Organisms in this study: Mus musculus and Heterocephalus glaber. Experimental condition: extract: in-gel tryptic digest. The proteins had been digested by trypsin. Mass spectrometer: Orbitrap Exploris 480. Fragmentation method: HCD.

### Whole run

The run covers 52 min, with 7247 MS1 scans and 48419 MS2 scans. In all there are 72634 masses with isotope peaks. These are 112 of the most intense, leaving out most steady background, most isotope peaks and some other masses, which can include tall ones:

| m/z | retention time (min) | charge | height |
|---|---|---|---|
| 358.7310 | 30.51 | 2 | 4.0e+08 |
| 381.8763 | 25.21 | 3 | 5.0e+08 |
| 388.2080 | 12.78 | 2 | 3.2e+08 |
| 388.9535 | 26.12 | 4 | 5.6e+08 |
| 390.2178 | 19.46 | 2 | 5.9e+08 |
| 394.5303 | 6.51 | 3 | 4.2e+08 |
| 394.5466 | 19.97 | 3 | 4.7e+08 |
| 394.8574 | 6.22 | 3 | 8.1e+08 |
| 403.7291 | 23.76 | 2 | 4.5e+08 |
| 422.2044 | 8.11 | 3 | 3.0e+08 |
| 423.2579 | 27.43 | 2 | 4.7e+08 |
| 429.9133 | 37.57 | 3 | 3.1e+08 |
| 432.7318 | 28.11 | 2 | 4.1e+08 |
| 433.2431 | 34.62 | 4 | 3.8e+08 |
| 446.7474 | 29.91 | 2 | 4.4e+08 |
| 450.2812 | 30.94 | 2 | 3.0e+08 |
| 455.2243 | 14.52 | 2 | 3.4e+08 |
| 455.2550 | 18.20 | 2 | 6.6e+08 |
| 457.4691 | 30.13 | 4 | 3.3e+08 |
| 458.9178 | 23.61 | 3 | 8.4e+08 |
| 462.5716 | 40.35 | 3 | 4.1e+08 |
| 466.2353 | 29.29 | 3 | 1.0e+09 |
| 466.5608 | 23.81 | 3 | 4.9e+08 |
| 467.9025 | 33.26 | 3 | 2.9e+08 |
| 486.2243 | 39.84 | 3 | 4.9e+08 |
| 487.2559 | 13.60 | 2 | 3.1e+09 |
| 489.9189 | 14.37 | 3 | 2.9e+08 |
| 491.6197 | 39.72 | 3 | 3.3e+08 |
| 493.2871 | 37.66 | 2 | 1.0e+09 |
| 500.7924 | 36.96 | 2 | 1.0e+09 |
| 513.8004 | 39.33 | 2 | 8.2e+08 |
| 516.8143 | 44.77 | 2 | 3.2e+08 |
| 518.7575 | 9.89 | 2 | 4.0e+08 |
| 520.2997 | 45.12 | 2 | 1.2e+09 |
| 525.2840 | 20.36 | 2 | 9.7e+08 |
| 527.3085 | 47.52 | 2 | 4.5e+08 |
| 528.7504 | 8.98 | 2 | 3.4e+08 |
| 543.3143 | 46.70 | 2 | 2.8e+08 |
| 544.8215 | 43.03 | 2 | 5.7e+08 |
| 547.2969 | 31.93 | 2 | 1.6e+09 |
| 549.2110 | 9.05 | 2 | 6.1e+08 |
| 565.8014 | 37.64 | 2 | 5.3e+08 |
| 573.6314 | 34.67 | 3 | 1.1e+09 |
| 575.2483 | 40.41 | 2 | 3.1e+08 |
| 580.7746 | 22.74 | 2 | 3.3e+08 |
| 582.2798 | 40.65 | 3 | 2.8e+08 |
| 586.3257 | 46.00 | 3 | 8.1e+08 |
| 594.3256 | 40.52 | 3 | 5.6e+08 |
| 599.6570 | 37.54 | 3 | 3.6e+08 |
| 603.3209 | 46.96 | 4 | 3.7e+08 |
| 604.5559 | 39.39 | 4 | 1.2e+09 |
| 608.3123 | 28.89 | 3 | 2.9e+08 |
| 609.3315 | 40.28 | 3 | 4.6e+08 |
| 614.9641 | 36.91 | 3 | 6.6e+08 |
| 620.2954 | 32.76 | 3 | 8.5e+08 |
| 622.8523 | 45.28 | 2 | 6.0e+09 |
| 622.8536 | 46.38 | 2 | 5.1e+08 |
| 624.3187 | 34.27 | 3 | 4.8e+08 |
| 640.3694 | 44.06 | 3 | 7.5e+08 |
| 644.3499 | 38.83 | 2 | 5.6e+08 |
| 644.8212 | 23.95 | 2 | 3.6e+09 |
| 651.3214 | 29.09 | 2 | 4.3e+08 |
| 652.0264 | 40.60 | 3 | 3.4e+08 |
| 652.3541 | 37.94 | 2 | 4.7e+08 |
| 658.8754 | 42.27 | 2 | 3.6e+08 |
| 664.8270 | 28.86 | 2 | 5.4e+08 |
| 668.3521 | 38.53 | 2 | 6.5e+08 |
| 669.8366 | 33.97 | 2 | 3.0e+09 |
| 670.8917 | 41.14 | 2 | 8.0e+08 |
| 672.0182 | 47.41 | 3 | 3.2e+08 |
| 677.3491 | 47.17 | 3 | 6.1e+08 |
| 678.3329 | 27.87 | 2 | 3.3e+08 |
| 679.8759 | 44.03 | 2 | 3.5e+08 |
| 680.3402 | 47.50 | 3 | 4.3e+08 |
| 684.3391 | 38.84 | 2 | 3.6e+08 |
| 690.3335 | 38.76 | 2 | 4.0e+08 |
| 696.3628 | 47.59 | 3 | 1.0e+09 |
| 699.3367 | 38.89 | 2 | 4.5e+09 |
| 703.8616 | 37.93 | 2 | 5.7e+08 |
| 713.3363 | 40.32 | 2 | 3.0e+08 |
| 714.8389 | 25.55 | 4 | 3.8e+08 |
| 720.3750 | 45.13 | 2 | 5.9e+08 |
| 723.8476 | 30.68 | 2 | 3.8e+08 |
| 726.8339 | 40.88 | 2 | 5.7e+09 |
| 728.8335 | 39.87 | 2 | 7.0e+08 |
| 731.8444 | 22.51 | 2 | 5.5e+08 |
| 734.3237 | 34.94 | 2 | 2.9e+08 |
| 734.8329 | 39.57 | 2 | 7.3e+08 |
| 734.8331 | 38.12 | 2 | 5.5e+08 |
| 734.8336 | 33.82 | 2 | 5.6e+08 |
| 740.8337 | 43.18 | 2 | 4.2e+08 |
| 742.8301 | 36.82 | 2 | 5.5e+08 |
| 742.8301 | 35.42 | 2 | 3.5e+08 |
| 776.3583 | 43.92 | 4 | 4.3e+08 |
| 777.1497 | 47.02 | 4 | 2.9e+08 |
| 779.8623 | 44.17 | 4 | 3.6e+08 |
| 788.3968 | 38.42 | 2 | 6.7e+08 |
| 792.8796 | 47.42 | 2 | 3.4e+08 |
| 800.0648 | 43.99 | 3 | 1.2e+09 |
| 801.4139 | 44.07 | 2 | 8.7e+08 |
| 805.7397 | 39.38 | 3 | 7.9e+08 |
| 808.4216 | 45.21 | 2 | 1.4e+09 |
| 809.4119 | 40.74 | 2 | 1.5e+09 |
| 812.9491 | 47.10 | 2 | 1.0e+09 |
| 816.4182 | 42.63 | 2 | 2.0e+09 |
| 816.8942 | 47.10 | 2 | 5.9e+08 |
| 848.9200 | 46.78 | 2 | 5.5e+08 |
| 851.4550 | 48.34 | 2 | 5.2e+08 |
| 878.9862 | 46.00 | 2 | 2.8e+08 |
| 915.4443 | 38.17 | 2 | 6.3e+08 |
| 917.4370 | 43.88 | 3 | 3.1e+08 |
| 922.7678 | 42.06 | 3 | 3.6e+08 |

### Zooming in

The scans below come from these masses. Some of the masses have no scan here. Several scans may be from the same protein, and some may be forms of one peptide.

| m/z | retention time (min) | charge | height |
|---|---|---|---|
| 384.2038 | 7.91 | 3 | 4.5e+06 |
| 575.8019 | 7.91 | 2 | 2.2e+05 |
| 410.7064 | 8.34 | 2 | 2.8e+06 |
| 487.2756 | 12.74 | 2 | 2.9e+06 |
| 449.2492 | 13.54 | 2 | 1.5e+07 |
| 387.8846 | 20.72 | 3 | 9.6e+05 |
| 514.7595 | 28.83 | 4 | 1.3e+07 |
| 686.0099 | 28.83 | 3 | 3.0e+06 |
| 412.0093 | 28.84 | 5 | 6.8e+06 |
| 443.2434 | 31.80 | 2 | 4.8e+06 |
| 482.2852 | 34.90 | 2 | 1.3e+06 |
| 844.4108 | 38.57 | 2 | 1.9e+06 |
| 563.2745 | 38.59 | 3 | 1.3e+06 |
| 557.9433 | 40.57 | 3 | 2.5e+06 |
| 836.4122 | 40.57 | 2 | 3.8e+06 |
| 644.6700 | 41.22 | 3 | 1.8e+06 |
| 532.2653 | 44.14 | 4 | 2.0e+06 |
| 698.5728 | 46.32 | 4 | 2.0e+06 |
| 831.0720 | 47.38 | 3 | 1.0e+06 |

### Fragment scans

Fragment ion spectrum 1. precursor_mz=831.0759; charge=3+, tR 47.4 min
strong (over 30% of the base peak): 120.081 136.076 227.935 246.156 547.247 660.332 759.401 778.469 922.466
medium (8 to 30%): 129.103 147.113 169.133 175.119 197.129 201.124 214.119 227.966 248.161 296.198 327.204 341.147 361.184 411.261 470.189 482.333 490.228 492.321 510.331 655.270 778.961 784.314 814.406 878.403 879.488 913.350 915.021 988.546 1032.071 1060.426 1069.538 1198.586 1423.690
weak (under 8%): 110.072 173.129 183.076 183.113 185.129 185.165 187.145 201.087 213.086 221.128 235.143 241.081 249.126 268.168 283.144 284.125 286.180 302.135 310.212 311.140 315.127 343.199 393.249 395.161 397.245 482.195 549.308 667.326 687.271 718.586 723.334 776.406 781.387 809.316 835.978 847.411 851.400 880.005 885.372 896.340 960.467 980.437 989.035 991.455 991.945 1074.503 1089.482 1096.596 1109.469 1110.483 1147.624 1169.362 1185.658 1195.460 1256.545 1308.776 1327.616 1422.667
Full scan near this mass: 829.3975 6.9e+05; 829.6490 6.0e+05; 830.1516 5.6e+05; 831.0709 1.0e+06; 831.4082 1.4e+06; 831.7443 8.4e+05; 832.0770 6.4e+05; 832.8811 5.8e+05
Hits:
1) VTLPVPDQEGQEEFYVLGEDAR (0.99)
Source protein: UBX domain-containing protein 6 (Ubxn6, Q99PL6, Mus musculus)
Ion assignments:
120.081: immonium F
136.076: immonium Y
169.133: internal PV-CO
173.129: a2
175.119: y1
183.113: b2-H2O
197.129: internal PV
201.124: b2
213.086: internal PD
246.156: y2
283.144: internal FY-CO
296.198: b3-H2O
310.212: internal LPV
311.140: internal FY
341.147: internal PDQ
361.184: y3
393.249: b4-H2O
411.261: b4
470.189: internal PDQE
482.333: a5
490.228: y4
492.321: b5-H2O
510.331: b5
547.247: y5
655.270: internal PDQEGQ
660.332: y6
759.401: y7
922.466: y8
991.455: y17 2+
1069.538: y9
1198.586: y10
1327.616: y11
1422.667: b13

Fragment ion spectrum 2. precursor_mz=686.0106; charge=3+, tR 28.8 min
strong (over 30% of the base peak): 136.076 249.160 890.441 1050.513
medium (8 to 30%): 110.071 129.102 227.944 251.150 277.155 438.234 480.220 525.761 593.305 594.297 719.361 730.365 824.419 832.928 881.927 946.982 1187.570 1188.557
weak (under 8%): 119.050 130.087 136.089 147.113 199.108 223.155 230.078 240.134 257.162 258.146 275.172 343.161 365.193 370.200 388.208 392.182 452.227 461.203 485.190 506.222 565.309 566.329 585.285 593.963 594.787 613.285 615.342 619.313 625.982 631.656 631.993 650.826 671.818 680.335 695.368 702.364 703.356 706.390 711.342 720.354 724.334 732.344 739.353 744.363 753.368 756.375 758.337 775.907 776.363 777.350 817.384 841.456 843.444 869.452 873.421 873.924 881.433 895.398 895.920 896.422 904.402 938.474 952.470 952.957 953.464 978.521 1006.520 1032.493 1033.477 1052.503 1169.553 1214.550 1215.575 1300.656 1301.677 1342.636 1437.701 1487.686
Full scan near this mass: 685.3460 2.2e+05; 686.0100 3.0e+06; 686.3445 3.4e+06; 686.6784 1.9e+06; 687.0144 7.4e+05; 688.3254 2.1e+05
Hits:
1) YLDNIHLHPEEEKYQK (0.99)
Source protein: UBX domain-containing protein 6 (Ubxn6, Q99PL6, Mus musculus)
Ion assignments:
110.071: immonium H
129.102: y1-H2O
130.087: y1-NH3
136.076: immonium Y
147.113: y1
223.155: internal IH-CO
230.078: internal DN
249.160: a2
251.150: internal IH
257.162: y2-H2O
258.146: y2-NH3
275.172: y2
277.155: b2
343.161: internal LDN
365.193: internal NIH
388.208: internal HLH
392.182: b3
438.234: y3
480.220: internal DNIH
485.190: internal PEEE
506.222: b4
525.761: y8 2+
566.329: y4
585.285: y9-H2O 2+
593.963: y14 3+
594.297: y9 2+
613.285: internal PEEEK
619.313: b5
631.656: y15 3+
631.993: y15 3+ iso1
650.826: y10 2+
680.335: prec-NH3 3+
695.368: y5
719.361: y11 2+
739.353: b6-NH3
756.375: b6
775.907: y12 2+
824.419: y6
832.928: y13 2+
841.456: a7
869.452: b7
881.433: y14-H2O 2+
881.927: y14-NH3 2+
890.441: y14 2+
938.474: y15-NH3 2+
946.982: y15 2+
953.464: y7
978.521: a8
1006.520: b8
1032.493: y8-H2O
1033.477: y8-NH3
1050.513: y8
1169.553: y9-H2O
1187.570: y9
1215.575: b10-NH3
1300.656: y10
1437.701: y11

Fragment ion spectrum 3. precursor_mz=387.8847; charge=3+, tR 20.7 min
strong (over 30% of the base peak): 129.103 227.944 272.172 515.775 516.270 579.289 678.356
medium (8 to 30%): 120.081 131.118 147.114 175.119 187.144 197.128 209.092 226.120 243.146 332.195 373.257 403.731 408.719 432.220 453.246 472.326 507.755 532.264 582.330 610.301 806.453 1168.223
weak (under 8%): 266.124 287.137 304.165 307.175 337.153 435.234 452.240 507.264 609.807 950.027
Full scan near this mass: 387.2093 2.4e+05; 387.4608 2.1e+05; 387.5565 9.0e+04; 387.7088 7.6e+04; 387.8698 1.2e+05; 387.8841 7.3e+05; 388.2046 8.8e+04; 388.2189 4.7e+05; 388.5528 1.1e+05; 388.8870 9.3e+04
Hits:
1) LQNKVFQER (0.98)
Source protein: UBX domain-containing protein 6 (Ubxn6, Q99PL6, Mus musculus)
Ion assignments:
120.081: immonium F
175.119: y1
243.146: internal NK
287.137: y2-NH3
304.165: y2
403.731: y6 2+
432.220: y3
452.240: y7-NH3 2+
515.775: y8-H2O 2+
516.270: y8-NH3 2+
579.289: y4
678.356: y5
806.453: y6

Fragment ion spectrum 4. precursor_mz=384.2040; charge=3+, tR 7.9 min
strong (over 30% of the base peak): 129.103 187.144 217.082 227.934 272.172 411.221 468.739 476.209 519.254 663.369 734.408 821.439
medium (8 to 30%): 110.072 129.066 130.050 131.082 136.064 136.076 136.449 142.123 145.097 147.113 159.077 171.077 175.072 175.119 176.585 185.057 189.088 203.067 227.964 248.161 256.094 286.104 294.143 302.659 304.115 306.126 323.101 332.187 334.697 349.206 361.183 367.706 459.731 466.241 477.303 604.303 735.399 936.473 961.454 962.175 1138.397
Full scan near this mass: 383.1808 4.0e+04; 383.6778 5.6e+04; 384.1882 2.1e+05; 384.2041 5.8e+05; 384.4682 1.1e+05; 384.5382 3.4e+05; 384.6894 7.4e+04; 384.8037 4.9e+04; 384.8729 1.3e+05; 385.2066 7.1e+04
Hits:
1) LTDSAGEKTTK (0.99)
Source protein: UBX domain-containing protein 6 (Ubxn6, Q99PL6, Mus musculus)
Ion assignments:
129.103: y1-H2O
147.113: y1
187.144: a2
248.161: y2
286.104: internal TDS-H2O
304.115: internal TDS
332.187: y6 2+
349.206: y3
367.706: y7 2+
411.221: y8 2+
459.731: y9-H2O 2+
468.739: y9 2+
477.303: y4
519.254: y10 2+
663.369: y6
734.408: y7
821.439: y8
936.473: y9

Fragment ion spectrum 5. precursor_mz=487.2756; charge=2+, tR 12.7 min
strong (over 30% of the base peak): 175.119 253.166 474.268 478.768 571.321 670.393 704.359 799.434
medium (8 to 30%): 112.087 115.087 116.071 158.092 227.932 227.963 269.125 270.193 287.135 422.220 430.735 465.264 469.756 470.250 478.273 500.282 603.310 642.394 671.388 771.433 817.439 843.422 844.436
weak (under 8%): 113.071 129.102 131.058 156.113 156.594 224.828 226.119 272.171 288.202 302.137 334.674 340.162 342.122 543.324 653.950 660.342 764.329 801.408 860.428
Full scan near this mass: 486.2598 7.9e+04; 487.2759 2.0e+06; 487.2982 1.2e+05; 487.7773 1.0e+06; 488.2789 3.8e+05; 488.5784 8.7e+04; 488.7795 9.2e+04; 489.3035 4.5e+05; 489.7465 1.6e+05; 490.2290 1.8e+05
Hits:
1) LRTEAVER (0.99)
Source protein: UBX domain-containing protein 6 (Ubxn6, Q99PL6, Mus musculus)
Ion assignments:
112.087: immonium R-NH3
158.092: y1-NH3
175.119: y1
253.166: b2-NH3
270.193: b2
287.135: y2-NH3
302.137: internal TEA
422.220: y7-NH3 2+
430.735: y7 2+
474.268: y4
478.273: prec-H2O 2+
500.282: b4
543.324: a5
571.321: b5
603.310: y5
642.394: a6
670.393: b6
704.359: y6
771.433: a7
799.434: b7

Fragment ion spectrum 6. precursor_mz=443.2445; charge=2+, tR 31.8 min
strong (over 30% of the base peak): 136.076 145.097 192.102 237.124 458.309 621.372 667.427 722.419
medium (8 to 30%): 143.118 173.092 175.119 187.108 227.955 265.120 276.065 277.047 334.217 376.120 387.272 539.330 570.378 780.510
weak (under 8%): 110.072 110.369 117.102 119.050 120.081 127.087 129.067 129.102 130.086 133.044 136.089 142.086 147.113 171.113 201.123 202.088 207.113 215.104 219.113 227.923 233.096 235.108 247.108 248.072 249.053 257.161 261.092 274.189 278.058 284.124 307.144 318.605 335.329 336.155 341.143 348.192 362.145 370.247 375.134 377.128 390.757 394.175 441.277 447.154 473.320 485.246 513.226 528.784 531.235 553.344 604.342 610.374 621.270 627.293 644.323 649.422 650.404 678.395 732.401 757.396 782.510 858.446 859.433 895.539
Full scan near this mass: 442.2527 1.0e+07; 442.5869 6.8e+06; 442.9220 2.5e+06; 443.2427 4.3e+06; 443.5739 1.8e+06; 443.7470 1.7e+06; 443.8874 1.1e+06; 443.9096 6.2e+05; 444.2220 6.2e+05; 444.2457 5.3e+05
Hits:
1) YTYALVR (0.99)
Source protein: UBX domain-containing protein 6 (Ubxn6, Q99PL6, Mus musculus)
Ion assignments:
136.076: immonium Y
175.119: y1
207.113: internal YA-CO
235.108: internal YA
237.124: a2
247.108: b2-H2O
257.161: y2-NH3
265.120: b2
274.189: y2
336.155: internal TYA
348.192: internal YAL
370.247: y3-NH3
387.272: y3
441.277: y4-NH3
458.309: y4
604.342: y5-NH3
621.372: y5
722.419: y6
Probable second peptide in the scan: DVGAETLLHSC[Carbamidomethyl]K (3+, m/z 443.89): y1 147.113, b2 215.104, y2 307.144, y3 394.175, y4 531.235, y5 644.323, y7 858.446

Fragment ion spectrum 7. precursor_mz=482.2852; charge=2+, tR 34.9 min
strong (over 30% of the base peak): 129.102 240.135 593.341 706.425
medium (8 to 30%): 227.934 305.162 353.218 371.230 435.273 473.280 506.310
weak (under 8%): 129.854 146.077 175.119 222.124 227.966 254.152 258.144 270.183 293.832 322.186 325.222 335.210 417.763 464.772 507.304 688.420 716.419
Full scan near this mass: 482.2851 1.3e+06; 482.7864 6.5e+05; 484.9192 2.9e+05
Hits:
1) EKLSALFR (0.75)
2) EKLSAIFR (0.25)
I/L variants: identical fragment masses.
Source protein: UBX domain-containing protein 6 (Ubxn6, Q99PL6, Mus musculus) (or a close relative)
Ion assignments for the first candidate:
175.119: y1
240.135: b2-H2O
258.144: b2
305.162: y2-NH3
322.186: y2
353.218: b3-H2O
371.230: b3
417.763: y7 2+
435.273: y3
473.280: prec-H2O 2+
506.310: y4
593.341: y5
688.420: y6-H2O
706.425: y6

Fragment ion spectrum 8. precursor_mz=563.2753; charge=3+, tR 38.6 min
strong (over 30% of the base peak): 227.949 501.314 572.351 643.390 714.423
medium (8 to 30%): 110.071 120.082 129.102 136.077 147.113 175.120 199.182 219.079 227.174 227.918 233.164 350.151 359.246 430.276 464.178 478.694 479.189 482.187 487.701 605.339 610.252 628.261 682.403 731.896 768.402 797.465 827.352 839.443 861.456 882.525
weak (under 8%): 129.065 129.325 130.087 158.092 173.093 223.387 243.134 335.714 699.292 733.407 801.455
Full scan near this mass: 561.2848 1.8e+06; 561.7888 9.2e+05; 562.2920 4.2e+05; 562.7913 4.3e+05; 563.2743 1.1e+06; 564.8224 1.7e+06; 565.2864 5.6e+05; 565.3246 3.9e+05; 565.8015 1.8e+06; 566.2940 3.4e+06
Hits:
1) QGPTDEAQM[Oxidation]AAAAALAR (0.99)
Source protein: UBX domain-containing protein 6 (Ubxn6, Q99PL6, Mus musculus)
Ion assignments:
158.092: a2
175.120: y1
219.079: internal M[Oxidation]A
359.246: y3
430.276: y4
482.187: b5-NH3
501.314: y5
572.351: y6
610.252: b6-H2O
628.261: b6
643.390: y7
699.292: b7
714.423: y8
797.465: y9-CH4SO
827.352: b8
861.456: y9

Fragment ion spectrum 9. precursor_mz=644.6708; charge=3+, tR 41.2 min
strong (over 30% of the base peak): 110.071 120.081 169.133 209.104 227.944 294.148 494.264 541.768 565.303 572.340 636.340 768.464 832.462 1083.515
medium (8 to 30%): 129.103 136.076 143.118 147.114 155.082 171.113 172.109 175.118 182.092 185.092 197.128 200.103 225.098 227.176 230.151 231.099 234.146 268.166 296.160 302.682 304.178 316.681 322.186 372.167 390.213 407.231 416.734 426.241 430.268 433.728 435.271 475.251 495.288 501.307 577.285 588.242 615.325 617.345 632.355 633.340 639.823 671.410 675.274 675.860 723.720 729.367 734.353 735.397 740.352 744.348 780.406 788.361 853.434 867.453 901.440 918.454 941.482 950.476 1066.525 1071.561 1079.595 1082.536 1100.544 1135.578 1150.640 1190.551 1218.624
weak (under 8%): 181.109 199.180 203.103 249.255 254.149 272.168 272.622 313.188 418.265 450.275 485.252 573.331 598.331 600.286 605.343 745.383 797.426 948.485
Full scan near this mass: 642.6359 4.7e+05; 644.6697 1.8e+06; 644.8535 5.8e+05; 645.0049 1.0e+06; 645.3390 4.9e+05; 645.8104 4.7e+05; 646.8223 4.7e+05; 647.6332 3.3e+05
Hits:
1) QAILSHFSTDPVAASIM[Oxidation]K (0.99)
Source protein: UBX domain-containing protein 6 (Ubxn6, Q99PL6, Mus musculus)
Ion assignments:
110.071: immonium H
120.081: immonium F
129.103: y1-H2O
143.118: internal VA-CO
147.114: y1
169.133: internal PV-CO
171.113: internal VA
172.109: a2
182.092: b2-H2O
197.128: internal PV
199.180: internal IL-CO
200.103: b2
225.098: internal SH
227.176: internal IL
230.151: y2-CH4SO
268.166: internal PVA
294.148: y2
296.160: b3-NH3
313.188: b3
316.681: b6-H2O 2+
372.167: internal SHF
390.213: y3-NH3
407.231: y3
416.734: y8 2+
430.268: y4-CH4SO
433.728: b8-H2O 2+
485.252: internal LSHF
494.264: y4
495.288: b5-H2O
501.307: y5-CH4SO
541.768: b10-H2O 2+
565.303: y5
572.340: y6-CH4SO
632.355: b6-H2O
633.340: b6-NH3
636.340: y6
639.823: b12-H2O 2+
671.410: y7-CH4SO
735.397: y7
768.464: y8-CH4SO
780.406: b7-NH3
797.426: b7
832.462: y8
1082.536: b10-H2O
1083.515: b10-NH3
1100.544: b10
1135.578: y11
Probable second peptide in the scan: HALIIYDDLSK (2+, m/z 644.35): b2 209.104, y2 234.146, b3 322.186, b4 435.271, y5 577.285, y6 740.352, y7 853.434, y9 1079.595, y10 1150.640

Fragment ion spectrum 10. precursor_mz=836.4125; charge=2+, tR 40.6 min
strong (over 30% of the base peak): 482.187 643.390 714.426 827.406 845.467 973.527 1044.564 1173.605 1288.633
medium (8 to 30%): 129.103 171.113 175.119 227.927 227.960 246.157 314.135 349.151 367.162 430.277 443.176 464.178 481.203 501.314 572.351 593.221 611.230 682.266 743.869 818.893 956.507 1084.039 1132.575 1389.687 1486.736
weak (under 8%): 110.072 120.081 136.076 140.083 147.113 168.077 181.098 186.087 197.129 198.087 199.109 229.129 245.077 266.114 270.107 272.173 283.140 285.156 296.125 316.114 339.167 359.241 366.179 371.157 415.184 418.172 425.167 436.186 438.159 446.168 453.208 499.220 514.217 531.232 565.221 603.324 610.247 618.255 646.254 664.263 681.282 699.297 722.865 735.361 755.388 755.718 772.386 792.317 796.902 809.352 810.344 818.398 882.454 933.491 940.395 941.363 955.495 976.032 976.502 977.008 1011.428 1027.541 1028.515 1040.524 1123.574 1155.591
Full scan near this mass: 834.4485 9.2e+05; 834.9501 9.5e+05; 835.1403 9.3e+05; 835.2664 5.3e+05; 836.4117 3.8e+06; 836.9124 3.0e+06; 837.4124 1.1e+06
Relative to scan 8, this peptide measures about 15.99 Da lighter. Shared peaks include scan 8's b7, y1, y3, y4, y5, y6, y7 and y8. Shifted by that mass: scan 8's y9 to 845.467.
Hits:
1) QGPTDEAQMAAAAALAR (0.99)
Source protein: UBX domain-containing protein 6 (Ubxn6, Q99PL6, Mus musculus)
Ion assignments:
168.077: b2-H2O
171.113: internal PT-CO
175.119: y1
181.098: internal PT-H2O
186.087: b2
199.109: internal PT
229.129: y2-NH3
245.077: internal DE
246.157: y2
266.114: b3-NH3
283.140: b3
285.156: internal AAAA
296.125: internal PTD-H2O
314.135: internal PTD
316.114: internal DEA
359.241: y3
366.179: b4-H2O
367.162: b4-NH3
371.157: internal GPTD
430.277: y4
443.176: internal PTDE
481.203: b5-H2O
482.187: b5-NH3
499.220: b5
501.314: y5
514.217: internal PTDEA
572.351: y6
610.247: b6-H2O
611.230: b6-NH3
643.390: y7
681.282: b7-H2O
682.266: b7-NH3
699.297: b7
714.426: y8
735.361: y15-NH3 2+
743.869: y15 2+
772.386: y16 2+
809.352: b8-H2O
827.406: prec-H2O 2+
845.467: y9
940.395: b9-H2O
941.363: b9-NH3
956.507: y10-NH3
973.527: y10
1011.428: b10-H2O
1027.541: y11-NH3
1044.564: y11
1155.591: y12-H2O
1173.605: y12
1288.633: y13
1389.687: y14
1486.736: y15

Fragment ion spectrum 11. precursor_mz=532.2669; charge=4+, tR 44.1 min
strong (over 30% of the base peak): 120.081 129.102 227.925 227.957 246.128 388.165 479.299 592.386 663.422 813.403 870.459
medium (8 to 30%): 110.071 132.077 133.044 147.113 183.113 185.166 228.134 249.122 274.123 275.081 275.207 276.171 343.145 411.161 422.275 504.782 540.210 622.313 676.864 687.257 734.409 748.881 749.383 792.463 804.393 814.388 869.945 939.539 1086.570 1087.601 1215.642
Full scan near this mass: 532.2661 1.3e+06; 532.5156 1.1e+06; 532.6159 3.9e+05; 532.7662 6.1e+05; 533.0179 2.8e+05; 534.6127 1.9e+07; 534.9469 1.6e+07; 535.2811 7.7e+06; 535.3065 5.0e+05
Hits:
1) INC[Carbamidomethyl]LEGSHEFFEAIGFKK (0.99)
Source protein: UBX domain-containing protein 6 (Ubxn6, Q99PL6, Mus musculus)
Ion assignments:
110.071: immonium H
120.081: immonium F
129.102: y1-H2O
133.044: immonium C(cam)
147.113: y1
228.134: b2
246.128: internal C[Carbamidomethyl]L-CO
274.123: internal C[Carbamidomethyl]L
275.081: internal NC[Carbamidomethyl]
275.207: y2
276.171: internal FK
388.165: b3
411.161: internal EGSH
422.275: y3
479.299: y4
592.386: y5
663.422: y6
676.864: y11 2+
748.881: y13 2+
749.383: y13 2+ iso1
792.463: y7
804.393: y14-H2O 2+
813.403: y14 2+
869.945: y15 2+
939.539: y8
1215.642: y10

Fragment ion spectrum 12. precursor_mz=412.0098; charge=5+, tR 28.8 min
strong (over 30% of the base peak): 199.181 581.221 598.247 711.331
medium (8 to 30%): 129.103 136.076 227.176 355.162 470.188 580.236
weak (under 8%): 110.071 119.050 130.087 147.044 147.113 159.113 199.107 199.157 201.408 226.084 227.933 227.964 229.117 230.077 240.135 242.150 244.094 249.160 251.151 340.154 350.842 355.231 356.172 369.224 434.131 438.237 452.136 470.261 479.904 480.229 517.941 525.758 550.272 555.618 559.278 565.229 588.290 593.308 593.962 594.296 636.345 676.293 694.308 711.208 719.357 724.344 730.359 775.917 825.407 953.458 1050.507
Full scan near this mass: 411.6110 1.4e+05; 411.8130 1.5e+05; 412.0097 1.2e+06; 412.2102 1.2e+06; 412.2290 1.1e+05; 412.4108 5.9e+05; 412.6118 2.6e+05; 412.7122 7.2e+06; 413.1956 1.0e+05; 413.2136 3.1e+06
The same neutral mass as scan 2, at another charge and at about the same time. Recurring here: scan 2's y3, y7, y8, y8 2+, y9 2+, y11 2+, y12 2+ and y14 3+.
Hits:
1) YLDNIHLHPEEEKYQK (0.90)
Source protein: UBX domain-containing protein 6 (Ubxn6, Q99PL6, Mus musculus)
Ion assignments:
110.071: immonium H
129.103: y1-H2O
130.087: y1-NH3
136.076: immonium Y
147.113: y1
249.160: a2
350.842: y8 3+
438.237: y3
479.904: y11 3+
525.758: y8 2+
555.618: y13 3+
593.962: y14 3+
594.296: y9 2+
719.357: y11 2+
775.917: y12 2+
953.458: y7
1050.507: y8

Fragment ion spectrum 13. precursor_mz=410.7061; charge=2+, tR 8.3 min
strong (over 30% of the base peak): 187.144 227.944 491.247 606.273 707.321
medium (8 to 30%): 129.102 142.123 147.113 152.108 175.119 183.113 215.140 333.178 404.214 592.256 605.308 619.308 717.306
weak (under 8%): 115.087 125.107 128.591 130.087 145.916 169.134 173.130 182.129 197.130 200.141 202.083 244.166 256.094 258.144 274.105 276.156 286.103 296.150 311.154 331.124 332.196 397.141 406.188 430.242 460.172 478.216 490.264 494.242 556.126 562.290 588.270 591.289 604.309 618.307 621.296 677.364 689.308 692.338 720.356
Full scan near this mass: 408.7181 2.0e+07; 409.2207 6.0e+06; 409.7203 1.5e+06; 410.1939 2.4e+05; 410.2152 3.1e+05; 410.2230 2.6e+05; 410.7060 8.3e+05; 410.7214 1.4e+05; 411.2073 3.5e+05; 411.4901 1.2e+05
Relative to scan 4, the neutral mass is about 330.19 Da lighter. The peaks in common include that scan's y1. Shifted by that mass: that scan's y6 to 333.178 (y3 here), y7 to 404.214 (y4 here), y8 to 491.247 (y5 here), y9 to 606.273 (y6 here).
Hits:
1) LTDSAGEK (0.99)
Source protein: UBX domain-containing protein 6 (Ubxn6, Q99PL6, Mus musculus)
Ion assignments:
129.102: y1-H2O
130.087: y1-NH3
147.113: y1
187.144: a2
197.130: b2-H2O
215.140: b2
256.094: internal DSA-H2O
258.144: y2-H2O
274.105: internal DSA
276.156: y2
331.124: internal DSAG
333.178: y3
404.214: y4
491.247: y5
606.273: y6
689.308: y7-H2O
707.321: y7

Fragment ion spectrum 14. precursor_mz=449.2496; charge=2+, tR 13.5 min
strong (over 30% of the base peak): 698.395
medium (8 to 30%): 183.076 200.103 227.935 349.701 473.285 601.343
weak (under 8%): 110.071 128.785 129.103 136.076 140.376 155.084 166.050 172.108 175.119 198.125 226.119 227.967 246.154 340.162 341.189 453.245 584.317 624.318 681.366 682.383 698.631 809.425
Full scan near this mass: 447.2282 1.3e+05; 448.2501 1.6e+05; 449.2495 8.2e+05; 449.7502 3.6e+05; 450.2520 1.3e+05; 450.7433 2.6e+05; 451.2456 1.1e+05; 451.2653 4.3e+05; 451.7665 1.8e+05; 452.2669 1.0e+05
Hits:
1) AQPQNLAR (0.99)
Source protein: UBX domain-containing protein 6 (Ubxn6, Q99PL6, Mus musculus)
Ion assignments:
172.108: a2
175.119: y1
183.076: b2-NH3
198.125: internal QP-CO
200.103: b2
226.119: internal QP
246.154: y2
340.162: internal PQN
341.189: y6-NH3 2+
349.701: y6 2+
453.245: internal PQNL
473.285: y4
584.317: y5-NH3
601.343: y5
681.366: y6-NH3
698.395: y6
809.425: y7-NH3

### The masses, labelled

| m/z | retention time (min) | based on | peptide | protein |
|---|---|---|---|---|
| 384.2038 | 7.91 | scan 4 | LTDSAGEKTTK | Ubxn6 |
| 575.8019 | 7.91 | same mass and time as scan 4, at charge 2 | LTDSAGEKTTK | Ubxn6 |
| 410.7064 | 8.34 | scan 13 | LTDSAGEK | Ubxn6 |
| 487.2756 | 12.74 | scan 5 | LRTEAVER | Ubxn6 |
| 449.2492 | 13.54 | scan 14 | AQPQNLAR | Ubxn6 |
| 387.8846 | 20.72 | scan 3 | LQNKVFQER | Ubxn6 |
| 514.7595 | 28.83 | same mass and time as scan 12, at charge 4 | YLDNIHLHPEEEKYQK | Ubxn6 |
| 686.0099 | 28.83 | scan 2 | YLDNIHLHPEEEKYQK | Ubxn6 |
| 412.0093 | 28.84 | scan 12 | YLDNIHLHPEEEKYQK | Ubxn6 |
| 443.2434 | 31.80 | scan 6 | YTYALVR | Ubxn6 |
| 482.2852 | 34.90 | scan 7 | EKLSALFR (I or L uncertain) | Ubxn6 (or a close relative) |
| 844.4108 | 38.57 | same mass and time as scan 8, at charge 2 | QGPTDEAQM[Oxidation]AAAAALAR | Ubxn6 |
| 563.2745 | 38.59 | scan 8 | QGPTDEAQM[Oxidation]AAAAALAR | Ubxn6 |
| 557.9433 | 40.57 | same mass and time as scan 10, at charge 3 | QGPTDEAQMAAAAALAR | Ubxn6 |
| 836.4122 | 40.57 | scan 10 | QGPTDEAQMAAAAALAR | Ubxn6 |
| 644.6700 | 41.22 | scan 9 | QAILSHFSTDPVAASIM[Oxidation]K | Ubxn6 |
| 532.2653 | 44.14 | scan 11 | INC[Carbamidomethyl]LEGSHEFFEAIGFKK | Ubxn6 |
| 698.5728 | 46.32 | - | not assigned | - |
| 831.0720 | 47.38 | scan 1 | VTLPVPDQEGQEEFYVLGEDAR | Ubxn6 |

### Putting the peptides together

- Scans 1, 2, 3, 4, 5, 6, 7, 8, 9, 10, 11, 12, 13 and 14: 12 peptides of UBX domain-containing protein 6 (Ubxn6, Q99PL6, Mus musculus). These scans cover residues 23-33, 46-62, 143-160, 181-196, 199-255, 306-313, 334-340 and 357-364 of its 442 residues. 1 of the peptides could also come from a close relative.